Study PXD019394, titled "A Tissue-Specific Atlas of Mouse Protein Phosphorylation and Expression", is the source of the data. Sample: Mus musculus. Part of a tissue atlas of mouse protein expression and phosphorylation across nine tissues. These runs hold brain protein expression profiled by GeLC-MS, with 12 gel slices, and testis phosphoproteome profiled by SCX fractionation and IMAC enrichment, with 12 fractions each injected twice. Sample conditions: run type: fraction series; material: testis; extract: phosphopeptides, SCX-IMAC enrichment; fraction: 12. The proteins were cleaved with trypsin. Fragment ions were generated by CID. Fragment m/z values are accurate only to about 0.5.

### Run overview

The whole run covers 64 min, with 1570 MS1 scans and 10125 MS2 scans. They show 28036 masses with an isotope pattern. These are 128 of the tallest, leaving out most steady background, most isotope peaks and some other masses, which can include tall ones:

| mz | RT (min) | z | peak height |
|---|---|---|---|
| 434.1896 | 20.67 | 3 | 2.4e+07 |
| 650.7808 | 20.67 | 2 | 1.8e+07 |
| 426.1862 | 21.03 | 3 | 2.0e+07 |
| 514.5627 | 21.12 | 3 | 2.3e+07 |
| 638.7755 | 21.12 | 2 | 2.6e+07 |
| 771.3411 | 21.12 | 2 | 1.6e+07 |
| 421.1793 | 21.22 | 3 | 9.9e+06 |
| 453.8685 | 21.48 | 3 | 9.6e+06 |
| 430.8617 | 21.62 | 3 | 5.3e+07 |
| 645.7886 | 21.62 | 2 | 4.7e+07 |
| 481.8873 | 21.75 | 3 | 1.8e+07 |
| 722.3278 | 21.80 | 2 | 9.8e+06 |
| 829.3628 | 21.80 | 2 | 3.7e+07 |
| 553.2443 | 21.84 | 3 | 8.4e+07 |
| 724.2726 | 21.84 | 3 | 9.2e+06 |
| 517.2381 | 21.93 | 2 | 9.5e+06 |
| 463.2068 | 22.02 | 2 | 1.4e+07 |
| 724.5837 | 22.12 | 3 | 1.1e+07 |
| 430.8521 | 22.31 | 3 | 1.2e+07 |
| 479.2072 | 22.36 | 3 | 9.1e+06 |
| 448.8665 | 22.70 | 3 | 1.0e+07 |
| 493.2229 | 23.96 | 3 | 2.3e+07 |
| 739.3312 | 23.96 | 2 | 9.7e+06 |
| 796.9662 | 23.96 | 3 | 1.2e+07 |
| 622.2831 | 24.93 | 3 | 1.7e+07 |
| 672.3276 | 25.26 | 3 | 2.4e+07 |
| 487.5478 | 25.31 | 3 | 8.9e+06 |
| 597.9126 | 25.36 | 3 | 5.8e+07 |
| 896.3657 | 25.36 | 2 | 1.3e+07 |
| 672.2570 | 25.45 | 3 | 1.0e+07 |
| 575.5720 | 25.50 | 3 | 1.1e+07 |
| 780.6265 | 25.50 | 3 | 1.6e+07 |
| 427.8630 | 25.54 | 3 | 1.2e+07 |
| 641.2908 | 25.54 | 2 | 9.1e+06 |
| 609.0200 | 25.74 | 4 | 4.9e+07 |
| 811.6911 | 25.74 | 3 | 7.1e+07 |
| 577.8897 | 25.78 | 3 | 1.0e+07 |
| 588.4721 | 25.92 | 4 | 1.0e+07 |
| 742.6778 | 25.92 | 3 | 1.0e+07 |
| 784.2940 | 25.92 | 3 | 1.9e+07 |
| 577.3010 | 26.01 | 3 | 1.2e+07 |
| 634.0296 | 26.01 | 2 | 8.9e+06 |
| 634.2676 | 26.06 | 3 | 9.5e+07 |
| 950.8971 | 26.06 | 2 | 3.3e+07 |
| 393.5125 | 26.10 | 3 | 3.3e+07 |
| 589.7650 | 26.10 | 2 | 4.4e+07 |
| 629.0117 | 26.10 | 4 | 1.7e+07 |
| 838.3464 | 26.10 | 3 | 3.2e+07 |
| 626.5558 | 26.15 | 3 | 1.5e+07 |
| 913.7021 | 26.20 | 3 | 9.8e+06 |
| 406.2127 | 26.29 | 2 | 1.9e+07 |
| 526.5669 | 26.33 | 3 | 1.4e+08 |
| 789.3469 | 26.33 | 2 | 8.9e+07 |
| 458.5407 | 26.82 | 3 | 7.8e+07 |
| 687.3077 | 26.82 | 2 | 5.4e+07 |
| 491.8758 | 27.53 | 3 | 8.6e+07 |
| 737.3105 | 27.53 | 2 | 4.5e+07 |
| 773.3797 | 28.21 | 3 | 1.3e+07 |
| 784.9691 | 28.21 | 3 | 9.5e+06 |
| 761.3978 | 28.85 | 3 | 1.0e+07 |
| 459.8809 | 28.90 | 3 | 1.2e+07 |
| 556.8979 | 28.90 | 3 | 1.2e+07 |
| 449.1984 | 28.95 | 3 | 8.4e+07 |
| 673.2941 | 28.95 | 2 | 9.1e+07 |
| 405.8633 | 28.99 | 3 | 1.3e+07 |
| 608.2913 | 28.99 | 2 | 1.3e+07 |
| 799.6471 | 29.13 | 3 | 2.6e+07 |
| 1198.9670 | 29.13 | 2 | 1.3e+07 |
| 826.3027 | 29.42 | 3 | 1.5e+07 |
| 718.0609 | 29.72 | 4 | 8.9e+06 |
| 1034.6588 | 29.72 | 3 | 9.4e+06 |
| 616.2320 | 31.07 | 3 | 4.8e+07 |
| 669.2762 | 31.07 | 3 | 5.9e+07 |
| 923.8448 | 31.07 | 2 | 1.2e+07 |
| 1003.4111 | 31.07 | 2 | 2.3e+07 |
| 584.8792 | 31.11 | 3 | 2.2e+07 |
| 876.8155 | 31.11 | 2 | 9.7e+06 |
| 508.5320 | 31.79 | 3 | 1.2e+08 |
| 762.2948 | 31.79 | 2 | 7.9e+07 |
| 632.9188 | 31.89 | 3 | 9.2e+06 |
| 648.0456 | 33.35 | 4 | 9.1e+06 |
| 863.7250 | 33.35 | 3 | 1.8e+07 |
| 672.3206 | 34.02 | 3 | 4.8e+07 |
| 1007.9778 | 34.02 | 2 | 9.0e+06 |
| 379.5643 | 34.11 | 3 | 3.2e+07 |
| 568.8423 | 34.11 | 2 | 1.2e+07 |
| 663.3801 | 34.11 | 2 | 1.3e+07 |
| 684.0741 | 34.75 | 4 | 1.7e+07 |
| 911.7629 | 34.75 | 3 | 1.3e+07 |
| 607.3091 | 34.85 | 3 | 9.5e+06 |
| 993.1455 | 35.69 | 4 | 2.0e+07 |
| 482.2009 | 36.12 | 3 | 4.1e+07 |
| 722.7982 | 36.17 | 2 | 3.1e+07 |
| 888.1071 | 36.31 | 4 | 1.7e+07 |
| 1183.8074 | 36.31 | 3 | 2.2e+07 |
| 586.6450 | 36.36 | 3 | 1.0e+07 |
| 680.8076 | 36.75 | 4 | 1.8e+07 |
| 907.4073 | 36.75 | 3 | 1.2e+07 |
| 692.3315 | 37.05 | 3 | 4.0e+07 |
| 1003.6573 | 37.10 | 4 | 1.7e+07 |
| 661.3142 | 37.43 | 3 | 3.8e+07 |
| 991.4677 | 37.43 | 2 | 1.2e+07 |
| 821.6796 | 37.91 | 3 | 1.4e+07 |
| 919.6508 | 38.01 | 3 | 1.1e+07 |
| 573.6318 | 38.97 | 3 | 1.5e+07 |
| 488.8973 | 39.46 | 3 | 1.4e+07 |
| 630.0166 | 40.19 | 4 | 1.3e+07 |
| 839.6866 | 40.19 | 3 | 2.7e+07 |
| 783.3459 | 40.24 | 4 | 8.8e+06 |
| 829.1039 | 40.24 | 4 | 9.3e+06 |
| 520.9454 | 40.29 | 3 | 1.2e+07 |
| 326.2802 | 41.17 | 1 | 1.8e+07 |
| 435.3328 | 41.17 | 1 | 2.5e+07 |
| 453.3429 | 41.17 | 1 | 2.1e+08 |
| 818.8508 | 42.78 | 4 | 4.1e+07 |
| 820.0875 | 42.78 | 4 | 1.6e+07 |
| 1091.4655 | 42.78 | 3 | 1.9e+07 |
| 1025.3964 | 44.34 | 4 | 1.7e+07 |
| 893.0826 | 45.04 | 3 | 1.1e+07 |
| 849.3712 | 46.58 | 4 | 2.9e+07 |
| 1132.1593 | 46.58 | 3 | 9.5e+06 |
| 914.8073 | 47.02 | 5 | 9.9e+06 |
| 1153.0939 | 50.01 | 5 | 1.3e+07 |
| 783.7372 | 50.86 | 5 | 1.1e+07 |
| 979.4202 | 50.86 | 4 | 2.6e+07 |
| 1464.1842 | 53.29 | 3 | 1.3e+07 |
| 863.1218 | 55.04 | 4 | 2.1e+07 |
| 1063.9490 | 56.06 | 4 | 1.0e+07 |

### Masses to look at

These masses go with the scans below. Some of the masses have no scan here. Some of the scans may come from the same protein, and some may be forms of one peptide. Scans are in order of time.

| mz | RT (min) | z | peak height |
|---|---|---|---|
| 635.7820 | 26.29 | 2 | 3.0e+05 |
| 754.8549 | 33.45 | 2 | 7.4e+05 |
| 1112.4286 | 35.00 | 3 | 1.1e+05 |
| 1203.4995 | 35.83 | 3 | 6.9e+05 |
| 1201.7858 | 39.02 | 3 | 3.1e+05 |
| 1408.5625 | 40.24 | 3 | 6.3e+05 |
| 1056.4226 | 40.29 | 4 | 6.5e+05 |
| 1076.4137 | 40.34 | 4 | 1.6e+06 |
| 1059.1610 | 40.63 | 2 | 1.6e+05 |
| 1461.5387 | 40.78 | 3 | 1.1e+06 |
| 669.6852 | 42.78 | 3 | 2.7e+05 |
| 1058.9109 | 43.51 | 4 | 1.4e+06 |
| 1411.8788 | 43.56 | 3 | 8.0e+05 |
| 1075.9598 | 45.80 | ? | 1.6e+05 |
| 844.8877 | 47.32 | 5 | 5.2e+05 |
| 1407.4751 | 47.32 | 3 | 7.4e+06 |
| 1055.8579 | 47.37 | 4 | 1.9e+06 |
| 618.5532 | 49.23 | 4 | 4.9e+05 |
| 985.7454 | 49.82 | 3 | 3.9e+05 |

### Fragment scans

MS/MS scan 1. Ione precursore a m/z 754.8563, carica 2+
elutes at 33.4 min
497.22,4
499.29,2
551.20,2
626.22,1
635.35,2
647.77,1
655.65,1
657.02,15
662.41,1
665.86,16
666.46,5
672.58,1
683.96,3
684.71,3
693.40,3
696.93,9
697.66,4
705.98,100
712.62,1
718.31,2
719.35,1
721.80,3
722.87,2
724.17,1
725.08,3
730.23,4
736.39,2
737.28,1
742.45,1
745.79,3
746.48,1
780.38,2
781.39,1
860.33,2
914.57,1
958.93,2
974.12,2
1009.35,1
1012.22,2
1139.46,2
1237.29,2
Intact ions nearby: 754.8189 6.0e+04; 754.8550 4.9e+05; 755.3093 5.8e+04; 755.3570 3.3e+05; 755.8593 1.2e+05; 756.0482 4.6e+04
Fragment assignments: 497.22 -> y4, 693.40 -> y6, 551.20 -> b5-H3PO4, 718.31 -> b6-H3PO4, 1139.46 -> b10-H3PO4, 705.98 -> precursor-H3PO4^2, 745.79 -> precursor-H2O^2, 719.35 -> b6-H3PO4 M+1
Candidate peptides:
  (pyro)-QRTS(ph)LS(ph)PVPKPR (tentative, 60%)
  (pyro)-QRT(ph)SLS(ph)PVPKPR (doubtful, 30%)

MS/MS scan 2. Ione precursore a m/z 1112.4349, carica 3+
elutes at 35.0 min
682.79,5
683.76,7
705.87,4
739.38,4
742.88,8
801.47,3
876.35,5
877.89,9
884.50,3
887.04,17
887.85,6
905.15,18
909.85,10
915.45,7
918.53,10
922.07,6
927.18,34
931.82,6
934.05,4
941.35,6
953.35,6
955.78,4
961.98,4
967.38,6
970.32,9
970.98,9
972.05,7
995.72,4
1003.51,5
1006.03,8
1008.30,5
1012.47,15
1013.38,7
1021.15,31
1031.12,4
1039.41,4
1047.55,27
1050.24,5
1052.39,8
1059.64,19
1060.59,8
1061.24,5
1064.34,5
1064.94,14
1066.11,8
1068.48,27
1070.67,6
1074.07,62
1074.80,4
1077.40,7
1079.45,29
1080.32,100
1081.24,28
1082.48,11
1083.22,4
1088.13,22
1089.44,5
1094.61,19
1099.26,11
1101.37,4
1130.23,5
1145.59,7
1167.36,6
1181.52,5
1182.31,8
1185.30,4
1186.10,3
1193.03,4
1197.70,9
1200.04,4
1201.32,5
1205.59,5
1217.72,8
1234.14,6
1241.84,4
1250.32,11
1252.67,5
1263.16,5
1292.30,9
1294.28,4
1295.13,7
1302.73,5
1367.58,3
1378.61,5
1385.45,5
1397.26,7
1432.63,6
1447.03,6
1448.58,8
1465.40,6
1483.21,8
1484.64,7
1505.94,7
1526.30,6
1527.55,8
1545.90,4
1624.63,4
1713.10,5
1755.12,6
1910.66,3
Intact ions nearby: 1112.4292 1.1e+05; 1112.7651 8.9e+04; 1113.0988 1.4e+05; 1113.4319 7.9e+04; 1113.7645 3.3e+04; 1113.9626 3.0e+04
Fragment assignments: 1099.26 -> y10, 927.18 -> y17^2, 970.32 -> y18^2, 1021.15 -> y19^2, 1250.32 -> y23^2, 905.15 -> b17^2, 1068.48 -> b19^2, 877.89 -> y17-H3PO4^2, 1385.45 -> b13-H3PO4, 1465.40 -> b13-H2O, 1012.47 -> y9 or y19-NH3^2, 1059.64 -> b19-H2O^2 or b19-NH3^2
Candidate peptides:
  HKSGS(ph)MEEDVDTSPGGDYYTSPNS(ph)PTSSSR (doubtful, 25%)
  HKS(ph)GSMEEDVDTSPGGDYYTSPNS(ph)PTSSSR (doubtful, 25%)
  HKSGS(ph)MEEDVDTSPGGDYYTSPNSPTSSS(ph)R (doubtful, 5%)
  HKS(ph)GSMEEDVDTSPGGDYYTSPNSPTSSS(ph)R (doubtful, 5%)

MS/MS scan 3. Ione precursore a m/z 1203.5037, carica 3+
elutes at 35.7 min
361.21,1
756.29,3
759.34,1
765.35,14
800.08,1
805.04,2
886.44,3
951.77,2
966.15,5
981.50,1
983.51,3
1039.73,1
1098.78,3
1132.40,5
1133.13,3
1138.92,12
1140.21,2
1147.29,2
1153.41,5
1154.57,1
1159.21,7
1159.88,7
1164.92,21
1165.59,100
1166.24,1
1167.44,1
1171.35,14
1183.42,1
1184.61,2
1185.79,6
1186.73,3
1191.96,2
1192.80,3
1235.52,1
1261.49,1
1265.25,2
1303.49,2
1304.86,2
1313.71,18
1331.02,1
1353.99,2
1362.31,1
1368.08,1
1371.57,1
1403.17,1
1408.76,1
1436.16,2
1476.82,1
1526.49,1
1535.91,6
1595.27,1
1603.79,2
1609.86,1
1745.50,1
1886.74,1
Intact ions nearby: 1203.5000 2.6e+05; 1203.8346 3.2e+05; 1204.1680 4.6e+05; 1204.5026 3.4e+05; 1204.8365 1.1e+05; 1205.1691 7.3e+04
Fragment assignments: 1535.91 -> y27^2, 756.29 -> y13-H3PO4^2, 765.35 -> b15-H3PO4^2, 1313.71 -> y11 or y23^2
Candidate peptides:
  QKS(ph)DAEEDGVTGSQDEEDS(ph)KPKAEEDEILNR (doubtful, 30%)
  QKS(ph)DAEEDGVTGS(ph)QDEEDSKPKAEEDEILNR (doubtful, 20%)
  QKSDAEEDGVTGS(ph)QDEEDS(ph)KPKAEEDEILNR (doubtful, 15%)
  QKS(ph)DAEEDGVT(ph)GSQDEEDSKPKAEEDEILNR (doubtful, 10%)

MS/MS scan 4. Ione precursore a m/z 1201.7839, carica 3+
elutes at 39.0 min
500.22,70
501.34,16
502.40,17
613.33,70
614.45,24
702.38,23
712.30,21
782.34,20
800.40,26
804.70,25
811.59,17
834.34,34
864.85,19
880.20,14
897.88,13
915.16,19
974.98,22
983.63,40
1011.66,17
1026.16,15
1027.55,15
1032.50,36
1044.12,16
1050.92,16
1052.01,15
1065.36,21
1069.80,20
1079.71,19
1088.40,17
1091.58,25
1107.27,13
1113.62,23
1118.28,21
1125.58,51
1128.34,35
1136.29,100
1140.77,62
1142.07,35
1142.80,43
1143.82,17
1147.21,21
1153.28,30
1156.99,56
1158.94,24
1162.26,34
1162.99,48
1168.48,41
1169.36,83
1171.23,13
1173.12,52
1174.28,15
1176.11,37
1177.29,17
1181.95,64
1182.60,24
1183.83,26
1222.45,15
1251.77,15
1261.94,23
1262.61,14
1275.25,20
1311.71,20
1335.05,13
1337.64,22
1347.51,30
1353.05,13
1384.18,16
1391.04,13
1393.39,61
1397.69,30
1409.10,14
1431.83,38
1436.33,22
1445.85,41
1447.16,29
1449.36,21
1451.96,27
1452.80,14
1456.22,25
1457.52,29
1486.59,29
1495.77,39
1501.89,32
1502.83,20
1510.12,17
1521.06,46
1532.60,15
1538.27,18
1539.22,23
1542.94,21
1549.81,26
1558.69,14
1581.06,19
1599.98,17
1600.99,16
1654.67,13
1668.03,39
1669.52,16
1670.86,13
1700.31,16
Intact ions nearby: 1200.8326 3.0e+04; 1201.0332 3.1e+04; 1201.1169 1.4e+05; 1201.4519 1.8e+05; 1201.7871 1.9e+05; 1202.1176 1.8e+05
Fragment assignments: 500.22 -> y4, 613.33 -> y5, 811.59 -> y7, 1069.80 -> y9, 974.98 -> y16^2, 1032.50 -> y17^2, 1140.77 -> y19^2, 1335.05 -> y22^2, 1457.52 -> y24^2, 1599.98 -> b27^2, 983.63 -> y17-H3PO4^2, 1091.58 -> y19-H3PO4^2, 1156.99 -> y20-H3PO4^2, 1153.28 -> b20-H3PO4^2, 712.30 -> y6 or y12^2, 1445.85 -> b24^2 or b25-H3PO4^2, 1168.48 -> precursor-H3PO4^3, 501.34 -> y4 M+1, 614.45 -> y5 M+1
Candidate peptides:
  EVEEDSEDEEMSEDEDDS(ph)S(ph)GEEEVVIPQKK via the M+2 peak (leaning, 80%)
  EVEEDSEDEEMS(ph)EDEDDS(ph)SGEEEVVIPQKK via the M+2 peak (doubtful, 5%)
  EVEEDSEDEEMS(ph)EDEDDSS(ph)GEEEVVIPQKK via the M+2 peak (doubtful, 5%)

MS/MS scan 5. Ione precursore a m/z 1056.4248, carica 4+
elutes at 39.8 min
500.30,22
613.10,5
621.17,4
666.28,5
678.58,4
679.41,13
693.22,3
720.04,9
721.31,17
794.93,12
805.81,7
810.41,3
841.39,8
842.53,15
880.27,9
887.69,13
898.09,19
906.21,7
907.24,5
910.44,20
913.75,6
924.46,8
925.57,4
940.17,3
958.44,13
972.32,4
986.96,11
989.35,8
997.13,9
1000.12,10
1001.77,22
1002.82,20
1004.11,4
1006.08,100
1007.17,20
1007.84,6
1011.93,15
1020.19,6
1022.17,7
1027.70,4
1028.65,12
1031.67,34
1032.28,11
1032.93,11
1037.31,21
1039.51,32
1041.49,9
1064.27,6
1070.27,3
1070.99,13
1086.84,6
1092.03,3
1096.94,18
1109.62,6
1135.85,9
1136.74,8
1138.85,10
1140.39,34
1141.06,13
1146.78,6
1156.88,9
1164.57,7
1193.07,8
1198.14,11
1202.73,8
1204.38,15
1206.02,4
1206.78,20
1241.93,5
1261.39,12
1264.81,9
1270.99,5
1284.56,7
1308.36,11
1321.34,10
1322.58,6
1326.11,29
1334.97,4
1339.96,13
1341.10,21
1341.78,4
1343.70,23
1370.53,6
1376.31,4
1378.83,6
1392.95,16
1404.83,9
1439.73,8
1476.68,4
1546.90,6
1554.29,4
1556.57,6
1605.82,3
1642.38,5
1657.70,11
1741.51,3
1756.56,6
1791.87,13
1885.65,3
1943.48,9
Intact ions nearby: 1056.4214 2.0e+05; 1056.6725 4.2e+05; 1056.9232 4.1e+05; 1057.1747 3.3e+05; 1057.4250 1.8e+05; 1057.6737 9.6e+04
Fragment assignments: 500.30 -> y4, 910.44 -> y15^2, 1096.94 -> y18^2, 1140.39 -> y19^2, 1206.02 -> y20^2, 1039.51 -> y26^3, 1341.10 -> y34^3, 1439.73 -> b13, 842.53 -> b15^2, 1202.73 -> b21^2, 1156.88 -> y20-H3PO4^2, 1326.11 -> y22-H2O^2, 1343.70 -> y23-H3PO4^2, 1657.70 -> b29-H3PO4^2, 1031.67 -> precursor-H3PO4^4
Candidate peptides:
  MAPPPKEVEEDSEDEEMSEDEDDS(ph)S(ph)GEEEVVIPQKK (leaning, 75%)
  MAPPPKEVEEDSEDEEMS(ph)EDEDDSS(ph)GEEEVVIPQKK (doubtful, 10%)
  MAPPPKEVEEDSEDEEMS(ph)EDEDDS(ph)SGEEEVVIPQKK (doubtful, 10%)

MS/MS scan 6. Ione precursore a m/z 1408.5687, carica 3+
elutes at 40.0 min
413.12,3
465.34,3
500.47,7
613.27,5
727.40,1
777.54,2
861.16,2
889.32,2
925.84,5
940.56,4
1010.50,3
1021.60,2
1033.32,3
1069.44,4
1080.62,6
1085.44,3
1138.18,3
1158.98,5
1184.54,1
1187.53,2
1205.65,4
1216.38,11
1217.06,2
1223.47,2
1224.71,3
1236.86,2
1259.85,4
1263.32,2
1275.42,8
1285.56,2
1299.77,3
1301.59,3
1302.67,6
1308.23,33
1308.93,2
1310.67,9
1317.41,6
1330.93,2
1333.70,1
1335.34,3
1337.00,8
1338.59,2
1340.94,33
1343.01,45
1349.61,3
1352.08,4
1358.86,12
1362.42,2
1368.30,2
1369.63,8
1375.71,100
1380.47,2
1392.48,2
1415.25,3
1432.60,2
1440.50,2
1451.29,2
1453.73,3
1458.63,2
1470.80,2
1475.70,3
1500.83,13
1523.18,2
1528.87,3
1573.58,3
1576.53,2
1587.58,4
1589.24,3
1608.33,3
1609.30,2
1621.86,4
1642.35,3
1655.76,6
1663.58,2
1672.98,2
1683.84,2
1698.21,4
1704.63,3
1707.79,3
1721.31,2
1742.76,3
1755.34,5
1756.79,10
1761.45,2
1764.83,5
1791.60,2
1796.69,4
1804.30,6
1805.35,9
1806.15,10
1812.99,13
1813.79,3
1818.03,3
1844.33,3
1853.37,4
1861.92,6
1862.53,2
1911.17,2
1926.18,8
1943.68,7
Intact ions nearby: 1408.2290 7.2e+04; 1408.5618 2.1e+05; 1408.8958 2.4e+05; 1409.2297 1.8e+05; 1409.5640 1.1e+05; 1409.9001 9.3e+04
Fragment assignments: 500.47 -> y4, 940.56 -> y8, 1500.83 -> y25^2, 1340.94 -> y34^3, 1310.67 -> b12, 1683.84 -> b15, 1812.99 -> b16, 1138.18 -> b20^2, 1642.35 -> b28^2, 1805.35 -> b31^2, 1358.86 -> y35-H2O^3, 1205.65 -> b11-H2O, 1352.08 -> b24-H3PO4^2, 1528.87 -> b27-H3PO4^2, 1861.92 -> b33-H3PO4^2, 1926.18 -> b34-H3PO4^2, 1375.71 -> precursor-H3PO4^3
Candidate peptides:
  MAPPPKEVEEDSEDEEMSEDEDDS(ph)S(ph)GEEEVVIPQKK via the M+1 peak (fairly confident, 95%)

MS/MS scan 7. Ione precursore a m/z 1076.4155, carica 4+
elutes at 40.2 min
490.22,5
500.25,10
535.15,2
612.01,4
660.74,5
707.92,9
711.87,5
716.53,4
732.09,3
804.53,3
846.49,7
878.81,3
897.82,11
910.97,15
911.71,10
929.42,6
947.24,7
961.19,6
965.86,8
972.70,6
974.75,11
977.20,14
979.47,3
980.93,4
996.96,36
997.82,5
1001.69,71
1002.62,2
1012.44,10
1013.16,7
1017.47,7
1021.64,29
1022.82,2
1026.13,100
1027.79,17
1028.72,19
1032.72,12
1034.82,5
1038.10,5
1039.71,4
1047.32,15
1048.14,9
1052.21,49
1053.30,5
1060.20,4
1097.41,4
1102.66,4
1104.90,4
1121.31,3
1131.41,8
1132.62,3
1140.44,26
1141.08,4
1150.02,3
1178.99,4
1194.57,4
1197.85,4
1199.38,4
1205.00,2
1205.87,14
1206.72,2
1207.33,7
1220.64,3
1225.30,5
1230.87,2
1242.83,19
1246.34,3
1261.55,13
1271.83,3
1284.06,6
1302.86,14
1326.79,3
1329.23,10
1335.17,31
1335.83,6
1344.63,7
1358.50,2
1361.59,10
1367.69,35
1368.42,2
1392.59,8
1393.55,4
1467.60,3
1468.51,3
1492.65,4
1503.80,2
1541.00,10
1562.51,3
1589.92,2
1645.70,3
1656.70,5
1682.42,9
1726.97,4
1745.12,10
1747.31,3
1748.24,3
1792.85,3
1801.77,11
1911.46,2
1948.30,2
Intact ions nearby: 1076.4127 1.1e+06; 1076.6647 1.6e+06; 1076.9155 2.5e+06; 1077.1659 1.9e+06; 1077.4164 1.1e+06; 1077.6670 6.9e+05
Fragment assignments: 500.25 -> y4, 974.75 -> y16^2, 1032.72 -> y17^2, 1140.44 -> y19^2, 1205.87 -> y20^2, 1335.17 -> y22^2, 1392.59 -> y23^2, 1541.00 -> y25^2, 1027.79 -> y25^3, 1367.69 -> y34^3, 979.47 -> b9, 1012.44 -> b17^2, 1242.83 -> b21^2, 1682.42 -> b28^2, 1801.77 -> y15-H2O, 1261.55 -> y21-H2O^2, 897.82 -> b16-H3PO4^2, 1747.31 -> b30-H3PO4^2, 1047.32 -> b18-H2O^2 or b18-NH3^2, 1302.86 -> y32^3 or y33-H3PO4^3, 1052.21 -> precursor-H3PO4^4
Candidate peptides:
  MAPPPKEVEEDS(ph)EDEEMSEDEDDS(ph)S(ph)GEEEVVIPQKK (leaning, 80%)
  MAPPPKEVEEDS(ph)EDEEMS(ph)EDEDDSS(ph)GEEEVVIPQKK (doubtful, 5%)

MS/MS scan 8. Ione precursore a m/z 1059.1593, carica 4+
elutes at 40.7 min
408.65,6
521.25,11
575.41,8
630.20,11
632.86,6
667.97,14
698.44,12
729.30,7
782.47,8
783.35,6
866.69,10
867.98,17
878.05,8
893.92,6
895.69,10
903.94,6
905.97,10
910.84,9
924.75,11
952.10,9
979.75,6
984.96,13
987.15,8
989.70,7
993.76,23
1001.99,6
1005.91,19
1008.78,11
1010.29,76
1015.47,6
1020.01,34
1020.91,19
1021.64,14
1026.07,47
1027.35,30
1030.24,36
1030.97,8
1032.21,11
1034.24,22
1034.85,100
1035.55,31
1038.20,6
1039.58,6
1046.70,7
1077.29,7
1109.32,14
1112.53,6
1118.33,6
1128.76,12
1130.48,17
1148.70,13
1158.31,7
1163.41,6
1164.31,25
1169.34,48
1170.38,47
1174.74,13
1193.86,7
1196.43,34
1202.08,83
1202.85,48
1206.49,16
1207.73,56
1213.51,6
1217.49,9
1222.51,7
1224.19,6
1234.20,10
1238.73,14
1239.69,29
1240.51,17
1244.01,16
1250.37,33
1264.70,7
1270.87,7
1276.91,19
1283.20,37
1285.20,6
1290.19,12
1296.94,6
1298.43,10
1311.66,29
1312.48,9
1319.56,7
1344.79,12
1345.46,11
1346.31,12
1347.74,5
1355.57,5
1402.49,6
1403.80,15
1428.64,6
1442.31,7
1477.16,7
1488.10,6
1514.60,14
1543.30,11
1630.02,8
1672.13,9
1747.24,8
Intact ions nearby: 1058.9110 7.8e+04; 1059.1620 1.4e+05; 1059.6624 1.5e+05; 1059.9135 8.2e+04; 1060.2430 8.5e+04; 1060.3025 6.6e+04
Fragment assignments: 575.41 -> y10^2, 1264.70 -> y11, 632.86 -> y11^2, 1239.69 -> y31^3, 630.20 -> b6, 1128.76 -> b19^2, 729.30 -> y6-H2O, 782.47 -> y14-H3PO4^2, 1015.47 -> b18-H3PO4^2, 1169.34 -> y30-H3PO4^3 or y29^3, 1034.85 -> precursor-H3PO4^4
Candidate peptides:
  MAGQEIPEEGREVEEFS(ph)EEEDADDS(ph)DDSEAEKQSQK via the M+1 peak (tentative, 45%)
  MAGQEIPEEGREVEEFS(ph)EEEDADDSDDSEAEKQS(ph)QK via the M+1 peak (doubtful, 15%)

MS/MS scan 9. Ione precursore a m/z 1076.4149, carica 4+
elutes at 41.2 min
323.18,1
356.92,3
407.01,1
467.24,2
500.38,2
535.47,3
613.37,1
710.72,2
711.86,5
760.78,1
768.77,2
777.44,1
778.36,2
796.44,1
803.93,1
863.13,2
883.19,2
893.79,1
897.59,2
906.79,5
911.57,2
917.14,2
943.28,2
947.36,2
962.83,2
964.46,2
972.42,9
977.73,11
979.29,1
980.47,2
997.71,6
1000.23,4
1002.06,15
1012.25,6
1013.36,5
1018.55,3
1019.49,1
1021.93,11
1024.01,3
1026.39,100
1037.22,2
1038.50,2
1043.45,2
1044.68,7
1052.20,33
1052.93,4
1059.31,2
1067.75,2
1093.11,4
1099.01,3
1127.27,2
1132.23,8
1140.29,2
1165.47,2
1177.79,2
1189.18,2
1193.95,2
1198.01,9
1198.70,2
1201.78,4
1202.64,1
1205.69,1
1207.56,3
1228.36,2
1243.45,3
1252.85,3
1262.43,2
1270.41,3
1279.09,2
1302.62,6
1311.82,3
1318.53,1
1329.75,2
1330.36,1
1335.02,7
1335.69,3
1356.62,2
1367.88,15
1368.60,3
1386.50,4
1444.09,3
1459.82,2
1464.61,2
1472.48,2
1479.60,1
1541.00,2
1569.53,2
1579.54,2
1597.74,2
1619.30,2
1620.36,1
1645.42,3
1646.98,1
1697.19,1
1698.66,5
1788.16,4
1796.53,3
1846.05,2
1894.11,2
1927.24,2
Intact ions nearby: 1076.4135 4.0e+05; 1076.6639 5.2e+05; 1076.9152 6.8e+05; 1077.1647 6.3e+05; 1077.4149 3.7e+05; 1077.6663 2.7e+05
Fragment assignments: 500.38 -> y4, 356.92 -> y6^2, 535.47 -> y9^2, 1367.88 -> y34^3, 1052.20 -> precursor-H3PO4^4
Candidate peptides:
  MAPPPKEVEEDS(ph)EDEEMSEDEDDS(ph)S(ph)GEEEVVIPQKK (tentative, 55%)
  MAPPPKEVEEDS(ph)EDEEMS(ph)EDEDDSS(ph)GEEEVVIPQKK (doubtful, 20%)
  MAPPPKEVEEDSEDEEMS(ph)EDEDDS(ph)S(ph)GEEEVVIPQKK (doubtful, 5%)
  MAPPPKEVEEDS(ph)EDEEMS(ph)EDEDDS(ph)SGEEEVVIPQKK (doubtful, 5%)

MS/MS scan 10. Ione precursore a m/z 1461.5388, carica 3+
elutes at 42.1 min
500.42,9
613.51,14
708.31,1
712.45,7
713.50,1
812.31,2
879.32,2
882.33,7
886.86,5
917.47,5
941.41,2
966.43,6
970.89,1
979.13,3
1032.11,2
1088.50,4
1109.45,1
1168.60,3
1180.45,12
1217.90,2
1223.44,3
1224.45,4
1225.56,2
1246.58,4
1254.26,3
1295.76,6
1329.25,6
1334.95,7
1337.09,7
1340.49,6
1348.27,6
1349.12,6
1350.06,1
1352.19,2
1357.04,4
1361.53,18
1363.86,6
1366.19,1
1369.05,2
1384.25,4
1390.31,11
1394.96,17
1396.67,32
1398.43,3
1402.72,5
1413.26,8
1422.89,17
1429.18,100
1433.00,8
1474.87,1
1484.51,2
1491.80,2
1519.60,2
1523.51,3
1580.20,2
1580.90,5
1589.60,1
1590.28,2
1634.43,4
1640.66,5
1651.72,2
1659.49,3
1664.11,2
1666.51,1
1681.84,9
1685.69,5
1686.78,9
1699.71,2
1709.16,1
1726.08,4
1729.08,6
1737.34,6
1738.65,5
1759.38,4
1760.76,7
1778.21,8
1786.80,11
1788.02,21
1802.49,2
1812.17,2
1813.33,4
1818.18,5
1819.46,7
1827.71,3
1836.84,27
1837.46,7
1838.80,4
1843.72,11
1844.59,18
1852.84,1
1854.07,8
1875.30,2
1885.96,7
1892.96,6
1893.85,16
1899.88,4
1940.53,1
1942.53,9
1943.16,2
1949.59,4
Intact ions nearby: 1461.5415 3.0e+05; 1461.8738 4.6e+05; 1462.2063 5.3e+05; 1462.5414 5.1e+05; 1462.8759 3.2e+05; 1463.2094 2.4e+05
Fragment assignments: 500.42 -> y4, 613.51 -> y5, 1422.89 -> y12, 1180.45 -> y19^2, 1433.00 -> y23^2, 1580.90 -> y25^2, 1519.60 -> b13, 1217.90 -> b20^2, 1786.80 -> b29^2, 1885.96 -> b31^2, 1942.53 -> b32^2, 1491.80 -> y13-H3PO4, 1686.78 -> y14-H2O, 1429.18 -> precursor-H3PO4^3
Candidate peptides:
  MAPPPKEVEEDS(ph)EDEEMS(ph)EDEDDS(ph)S(ph)GEEEVVIPQKK (leaning, 75%)

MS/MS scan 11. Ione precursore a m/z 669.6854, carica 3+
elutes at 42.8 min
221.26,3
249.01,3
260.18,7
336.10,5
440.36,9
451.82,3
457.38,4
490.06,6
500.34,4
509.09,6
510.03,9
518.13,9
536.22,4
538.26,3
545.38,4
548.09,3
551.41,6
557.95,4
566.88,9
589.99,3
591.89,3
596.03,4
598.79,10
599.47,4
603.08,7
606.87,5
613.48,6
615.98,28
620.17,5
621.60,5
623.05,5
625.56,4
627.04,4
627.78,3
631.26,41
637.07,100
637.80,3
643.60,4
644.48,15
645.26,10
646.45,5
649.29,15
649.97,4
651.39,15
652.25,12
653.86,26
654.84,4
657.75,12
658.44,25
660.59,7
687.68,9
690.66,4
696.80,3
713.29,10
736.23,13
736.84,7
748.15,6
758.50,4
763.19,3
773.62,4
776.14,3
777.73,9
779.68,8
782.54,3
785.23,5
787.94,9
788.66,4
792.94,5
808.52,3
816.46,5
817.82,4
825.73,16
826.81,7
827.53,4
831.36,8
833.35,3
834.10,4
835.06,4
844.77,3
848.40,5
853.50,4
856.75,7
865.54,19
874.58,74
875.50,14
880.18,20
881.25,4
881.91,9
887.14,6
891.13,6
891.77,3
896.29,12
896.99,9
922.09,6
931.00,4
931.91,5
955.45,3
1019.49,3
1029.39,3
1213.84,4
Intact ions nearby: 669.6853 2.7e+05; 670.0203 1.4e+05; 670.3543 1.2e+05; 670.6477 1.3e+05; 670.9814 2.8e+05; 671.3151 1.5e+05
Fragment assignments: 260.18 -> y2, 713.29 -> y6, 615.98 -> y10^2, 736.23 -> y12^2, 792.94 -> y13^2, 249.01 -> b2, 336.10 -> b3, 536.22 -> b5, 649.29 -> b6, 874.58 -> b15^2, 598.79 -> b11-H3PO4^2, 825.73 -> b15-H3PO4^2, 865.54 -> b15-H2O^2, 881.91 -> b16-H3PO4^2, 518.13 -> b5-H2O or y9-H3PO4^2, 631.26 -> b6-H2O or y11-H3PO4^2, 880.18 -> y15^2 or y7, 637.07 -> precursor-H3PO4^3
Candidate peptides:
  (pyro)-QHSSILKPPRS(ph)PLQDLK (confident, 98%)

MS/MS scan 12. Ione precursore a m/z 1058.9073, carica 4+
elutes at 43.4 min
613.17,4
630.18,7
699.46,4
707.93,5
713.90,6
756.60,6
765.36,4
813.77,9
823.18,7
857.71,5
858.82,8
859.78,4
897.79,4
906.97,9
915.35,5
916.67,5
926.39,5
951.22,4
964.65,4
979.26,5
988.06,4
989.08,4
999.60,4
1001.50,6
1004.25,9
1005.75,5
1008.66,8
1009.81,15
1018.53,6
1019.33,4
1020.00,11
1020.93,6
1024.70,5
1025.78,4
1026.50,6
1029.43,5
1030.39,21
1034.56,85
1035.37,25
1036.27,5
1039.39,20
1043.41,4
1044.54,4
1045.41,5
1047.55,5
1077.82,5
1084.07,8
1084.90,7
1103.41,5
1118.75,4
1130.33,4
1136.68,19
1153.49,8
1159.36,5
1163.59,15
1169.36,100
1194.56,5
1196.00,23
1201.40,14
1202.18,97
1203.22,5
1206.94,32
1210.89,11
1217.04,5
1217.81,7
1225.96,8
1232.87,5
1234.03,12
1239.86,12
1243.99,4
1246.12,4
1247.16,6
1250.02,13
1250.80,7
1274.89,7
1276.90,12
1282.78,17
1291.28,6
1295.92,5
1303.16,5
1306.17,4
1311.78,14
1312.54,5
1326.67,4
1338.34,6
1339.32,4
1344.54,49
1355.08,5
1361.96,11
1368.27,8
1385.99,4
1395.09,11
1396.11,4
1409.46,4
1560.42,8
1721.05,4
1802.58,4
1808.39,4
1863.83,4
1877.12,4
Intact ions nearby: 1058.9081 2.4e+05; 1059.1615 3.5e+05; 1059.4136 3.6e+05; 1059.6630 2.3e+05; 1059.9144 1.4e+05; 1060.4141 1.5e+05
Fragment assignments: 1194.56 -> y9, 813.77 -> y13^2, 906.97 -> y15^2, 1201.40 -> y20^2, 1274.89 -> y21^2, 1239.86 -> y31^3, 1282.78 -> y32^3, 1344.54 -> y34^3, 1368.27 -> y35^3, 630.18 -> b6, 1153.49 -> b20^2, 1210.89 -> b21^2, 1326.67 -> y11-H3PO4, 915.35 -> y16-H3PO4^2, 1225.96 -> y21-H3PO4^2, 1355.08 -> y23-H3PO4^2, 1395.09 -> y23-H2O^2, 1163.59 -> y29-H2O^3, 1196.00 -> y30-H2O^3, 1206.94 -> y31-H3PO4^3, 1250.02 -> y32-H3PO4^3, 1311.78 -> y34-H3PO4^3, 1169.36 -> y30-H3PO4^3 or y29^3, 1361.96 -> b24^2 or y35-H2O^3, 1034.56 -> precursor-H3PO4^4
Candidate peptides:
  MAGQEIPEEGREVEEFSEEEDADDSDDS(ph)EAEKQS(ph)QK (tentative, 45%)
  MAGQEIPEEGREVEEFSEEEDADDS(ph)DDSEAEKQS(ph)QK (doubtful, 30%)
  MAGQEIPEEGREVEEFSEEEDADDS(ph)DDS(ph)EAEKQSQK (doubtful, 15%)

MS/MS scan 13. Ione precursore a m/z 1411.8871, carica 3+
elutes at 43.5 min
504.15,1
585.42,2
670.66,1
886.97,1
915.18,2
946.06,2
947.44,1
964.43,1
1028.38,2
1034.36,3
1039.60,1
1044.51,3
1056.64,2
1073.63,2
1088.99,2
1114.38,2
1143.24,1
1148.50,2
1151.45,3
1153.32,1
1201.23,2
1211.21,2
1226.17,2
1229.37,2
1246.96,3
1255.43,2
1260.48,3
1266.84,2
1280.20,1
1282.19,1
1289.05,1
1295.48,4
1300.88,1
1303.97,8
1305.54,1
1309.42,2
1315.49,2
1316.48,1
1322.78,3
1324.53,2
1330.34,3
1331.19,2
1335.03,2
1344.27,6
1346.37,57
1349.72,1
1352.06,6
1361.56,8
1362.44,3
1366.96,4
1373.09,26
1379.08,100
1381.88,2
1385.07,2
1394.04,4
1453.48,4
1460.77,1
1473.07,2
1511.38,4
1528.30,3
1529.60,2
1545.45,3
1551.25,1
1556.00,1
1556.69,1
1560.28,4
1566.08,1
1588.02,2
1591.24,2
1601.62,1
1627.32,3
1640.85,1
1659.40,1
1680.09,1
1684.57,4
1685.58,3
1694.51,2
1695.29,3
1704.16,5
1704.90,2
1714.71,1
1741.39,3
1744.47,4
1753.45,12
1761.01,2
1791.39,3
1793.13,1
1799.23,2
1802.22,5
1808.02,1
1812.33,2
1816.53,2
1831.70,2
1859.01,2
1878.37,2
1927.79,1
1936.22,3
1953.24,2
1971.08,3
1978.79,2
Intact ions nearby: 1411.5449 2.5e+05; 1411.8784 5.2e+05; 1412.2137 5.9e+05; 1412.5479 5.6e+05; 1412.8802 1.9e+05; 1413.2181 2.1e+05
Fragment assignments: 1229.37 -> y10, 1511.38 -> y12, 1741.39 -> y14, 1201.23 -> y20^2, 1753.45 -> y29^2, 1802.22 -> y30^2, 1684.57 -> b15, 1088.99 -> b19^2, 1303.97 -> b23^2, 1361.56 -> b24^2, 1560.28 -> b27^2, 1936.22 -> b33^2, 1528.30 -> y13-H3PO4, 915.18 -> y16-H3PO4^2, 1044.51 -> y18-H3PO4^2, 1744.47 -> y29-H2O^2, 1309.42 -> b12-H2O, 1379.08 -> precursor-H3PO4^3, 1685.58 -> b15 M+1
Candidate peptides:
  MAGQEIPEEGREVEEFSEEEDADDS(ph)DDS(ph)EAEKQSQK via the M+1 peak (fairly confident, 85%)

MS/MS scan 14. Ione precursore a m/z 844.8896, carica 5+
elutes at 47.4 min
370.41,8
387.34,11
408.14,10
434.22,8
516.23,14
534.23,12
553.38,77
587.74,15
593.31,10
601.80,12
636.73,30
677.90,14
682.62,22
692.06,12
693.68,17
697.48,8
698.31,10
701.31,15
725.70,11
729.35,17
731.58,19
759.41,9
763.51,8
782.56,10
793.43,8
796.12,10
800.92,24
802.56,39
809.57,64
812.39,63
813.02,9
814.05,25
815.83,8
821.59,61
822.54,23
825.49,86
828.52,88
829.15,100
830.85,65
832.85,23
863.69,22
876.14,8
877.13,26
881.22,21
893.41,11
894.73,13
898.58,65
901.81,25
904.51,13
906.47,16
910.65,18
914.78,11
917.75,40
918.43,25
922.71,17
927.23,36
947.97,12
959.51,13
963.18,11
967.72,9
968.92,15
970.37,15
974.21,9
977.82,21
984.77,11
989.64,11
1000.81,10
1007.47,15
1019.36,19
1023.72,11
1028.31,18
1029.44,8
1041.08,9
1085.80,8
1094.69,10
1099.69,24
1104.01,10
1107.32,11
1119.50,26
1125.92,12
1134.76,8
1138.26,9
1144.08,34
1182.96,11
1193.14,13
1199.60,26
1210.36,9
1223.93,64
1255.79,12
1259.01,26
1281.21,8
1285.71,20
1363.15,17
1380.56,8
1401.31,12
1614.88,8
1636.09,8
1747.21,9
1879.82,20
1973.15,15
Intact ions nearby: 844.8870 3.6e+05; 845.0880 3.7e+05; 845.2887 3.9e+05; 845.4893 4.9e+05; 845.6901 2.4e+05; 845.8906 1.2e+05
Fragment assignments: 553.38 -> y5, 829.15 -> y7, 910.65 -> y15^2, 1028.31 -> b8, 636.73 -> b10^2, 1401.31 -> b11, 701.31 -> b11^2, 1144.08 -> b18^2, 812.39 -> y7-NH3, 587.74 -> b10-H3PO4^2, 881.22 -> b7-H2O or b14^2, 825.49 -> precursor-H3PO4^5, 1029.44 -> b8 M+1
Candidate peptides:
  KEDS(ph)DEDEDEEDEDDS(ph)DEDEDDEEEDEFEPPIVK (fairly confident, 90%)

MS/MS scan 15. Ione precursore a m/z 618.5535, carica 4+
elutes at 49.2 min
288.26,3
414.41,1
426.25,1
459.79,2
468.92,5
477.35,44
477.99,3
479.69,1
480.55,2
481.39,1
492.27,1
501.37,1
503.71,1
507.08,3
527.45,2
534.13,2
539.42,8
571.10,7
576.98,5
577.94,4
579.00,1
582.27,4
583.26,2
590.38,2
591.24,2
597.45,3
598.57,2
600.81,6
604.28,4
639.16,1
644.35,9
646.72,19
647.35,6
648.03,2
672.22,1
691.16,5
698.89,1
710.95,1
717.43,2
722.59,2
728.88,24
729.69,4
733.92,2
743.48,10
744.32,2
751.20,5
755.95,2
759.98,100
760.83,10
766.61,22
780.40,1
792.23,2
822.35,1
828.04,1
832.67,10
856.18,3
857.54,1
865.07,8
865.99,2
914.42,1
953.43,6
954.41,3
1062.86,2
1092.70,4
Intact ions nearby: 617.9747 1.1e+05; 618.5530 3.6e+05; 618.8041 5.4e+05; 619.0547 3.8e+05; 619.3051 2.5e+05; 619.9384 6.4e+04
Fragment assignments: 288.26 -> y2, 644.35 -> y5, 743.48 -> y6, 953.43 -> y8, 477.35 -> y8^2, 590.38 -> y10^2, 582.27 -> b10^2, 759.98 -> b13^2, 865.07 -> b15^2, 1092.70 -> b19^2, 728.88 -> b19^3, 766.61 -> b20^3, 646.72 -> b11^2 or b12-H3PO4^2, 744.32 -> y6 M+1, 954.41 -> y8 M+1
Candidate peptides:
  SRS(ph)PPDRDATEPEPLVDQLIR (leaning, 65%)
  S(ph)RSPPDRDATEPEPLVDQLIR (doubtful, 20%)
  SRSPPDRDAT(ph)EPEPLVDQLIR (doubtful, 10%)

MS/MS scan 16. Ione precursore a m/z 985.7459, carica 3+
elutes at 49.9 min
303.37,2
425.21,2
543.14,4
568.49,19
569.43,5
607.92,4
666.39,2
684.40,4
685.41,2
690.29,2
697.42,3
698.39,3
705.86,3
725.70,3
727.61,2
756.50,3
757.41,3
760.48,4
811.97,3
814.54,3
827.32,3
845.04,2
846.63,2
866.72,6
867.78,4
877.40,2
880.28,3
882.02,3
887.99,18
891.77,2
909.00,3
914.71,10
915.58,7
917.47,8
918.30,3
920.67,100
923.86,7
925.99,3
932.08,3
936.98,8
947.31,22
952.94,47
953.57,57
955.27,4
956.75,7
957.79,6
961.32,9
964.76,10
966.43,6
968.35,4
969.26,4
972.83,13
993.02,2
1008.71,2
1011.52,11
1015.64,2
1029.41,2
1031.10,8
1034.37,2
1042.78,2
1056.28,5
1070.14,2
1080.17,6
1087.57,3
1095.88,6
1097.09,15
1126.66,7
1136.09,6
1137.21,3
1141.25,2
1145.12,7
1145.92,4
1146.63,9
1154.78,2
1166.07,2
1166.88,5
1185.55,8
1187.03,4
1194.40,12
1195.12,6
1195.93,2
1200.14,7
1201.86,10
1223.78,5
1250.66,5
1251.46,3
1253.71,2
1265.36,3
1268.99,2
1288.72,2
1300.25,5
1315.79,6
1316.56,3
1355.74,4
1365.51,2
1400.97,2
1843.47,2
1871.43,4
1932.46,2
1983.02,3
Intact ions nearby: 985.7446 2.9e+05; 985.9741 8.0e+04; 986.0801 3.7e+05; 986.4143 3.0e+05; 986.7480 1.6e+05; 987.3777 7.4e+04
Fragment assignments: 303.37 -> y2, 568.49 -> y5, 697.42 -> y6, 972.83 -> y15^2, 1029.41 -> y16^2, 1080.17 -> y17^2, 1250.66 -> y20^2, 1300.25 -> y21^2, 684.40 -> b6, 1011.52 -> b9, 1126.66 -> b10, 814.54 -> b13^2, 923.86 -> y15-H3PO4^2, 1031.10 -> y17-H3PO4^2, 1087.57 -> y18-H3PO4^2, 1145.12 -> y19-H3PO4^2, 1201.86 -> y20-H3PO4^2, 1315.79 -> y22-H3PO4^2, 666.39 -> b6-H2O, 1185.55 -> b19-H2O^2 or y19-NH3^2, 953.57 -> precursor-H3PO4^3, 685.41 -> b6 M+1
Candidate peptides:
  KVEVIDLTIDS(ph)S(ph)S(ph)DEEEEEPPAKR (fairly confident, 95%)

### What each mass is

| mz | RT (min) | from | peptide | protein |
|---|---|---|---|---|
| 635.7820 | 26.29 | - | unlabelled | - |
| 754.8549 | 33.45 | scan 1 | (pyro)-QRTS(ph)LS(ph)PVPKPR (site uncertain) | Grip1 |
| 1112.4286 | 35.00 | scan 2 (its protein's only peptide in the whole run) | HKSGS(ph)MEEDVDTSPGGDYYTSPNS(ph)PTSSSR (only a guess) | Nfic, if the peptide is right (rests on one peptide) |
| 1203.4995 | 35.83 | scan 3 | QKS(ph)DAEEDGVTGSQDEEDS(ph)KPKAEEDEILNR (only a guess) | Canx, if the peptide is right |
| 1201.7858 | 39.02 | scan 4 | EVEEDSEDEEMSEDEDDS(ph)S(ph)GEEEVVIPQKK via the M+2 peak (site uncertain) | Ncl |
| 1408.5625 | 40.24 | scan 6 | MAPPPKEVEEDSEDEEMSEDEDDS(ph)S(ph)GEEEVVIPQKK via the M+1 peak | Ncl |
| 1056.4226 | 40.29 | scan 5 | MAPPPKEVEEDSEDEEMSEDEDDS(ph)S(ph)GEEEVVIPQKK (site uncertain) | Ncl |
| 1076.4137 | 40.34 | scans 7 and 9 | MAPPPKEVEEDS(ph)EDEEMSEDEDDS(ph)S(ph)GEEEVVIPQKK (site uncertain) | Ncl |
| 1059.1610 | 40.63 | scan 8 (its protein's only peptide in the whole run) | MAGQEIPEEGREVEEFS(ph)EEEDADDS(ph)DDSEAEKQSQK via the M+1 peak (only a guess) | Wbp11, if the peptide is right (rests on one peptide) |
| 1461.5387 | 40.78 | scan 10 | MAPPPKEVEEDS(ph)EDEEMS(ph)EDEDDS(ph)S(ph)GEEEVVIPQKK (uncertain) | Ncl, if the peptide is right |
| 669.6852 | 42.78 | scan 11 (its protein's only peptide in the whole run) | (pyro)-QHSSILKPPRS(ph)PLQDLK | Knl1 (rests on one peptide) |
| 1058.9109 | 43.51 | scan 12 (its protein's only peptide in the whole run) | MAGQEIPEEGREVEEFSEEEDADDSDDS(ph)EAEKQS(ph)QK (site uncertain) | Wbp11 (rests on one peptide) |
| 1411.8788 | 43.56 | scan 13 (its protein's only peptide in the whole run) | MAGQEIPEEGREVEEFSEEEDADDS(ph)DDS(ph)EAEKQSQK via the M+1 peak | Wbp11 (rests on one peptide) |
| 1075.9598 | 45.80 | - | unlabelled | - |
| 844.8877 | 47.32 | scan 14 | KEDS(ph)DEDEDEEDEDDS(ph)DEDEDDEEEDEFEPPIVK | Ncl |
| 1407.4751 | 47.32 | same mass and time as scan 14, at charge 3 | KEDS(ph)DEDEDEEDEDDS(ph)DEDEDDEEEDEFEPPIVK | Ncl |
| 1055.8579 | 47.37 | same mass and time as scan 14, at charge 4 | KEDS(ph)DEDEDEEDEDDS(ph)DEDEDDEEEDEFEPPIVK | Ncl |
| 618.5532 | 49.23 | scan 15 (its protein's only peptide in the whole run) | SRS(ph)PPDRDATEPEPLVDQLIR (site uncertain) | Fbxw8 (rests on one peptide) |
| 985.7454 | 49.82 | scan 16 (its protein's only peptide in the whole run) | KVEVIDLTIDS(ph)S(ph)S(ph)DEEEEEPPAKR | Pias1 (rests on one peptide) |

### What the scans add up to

- Scans 4, 5, 6, 7, 9 and 14: 3 peptides of Nucleolin (Ncl, P09405). These scans cover residues 17-52 and 142-175 of its 707 residues. Scan 10 may belong here too.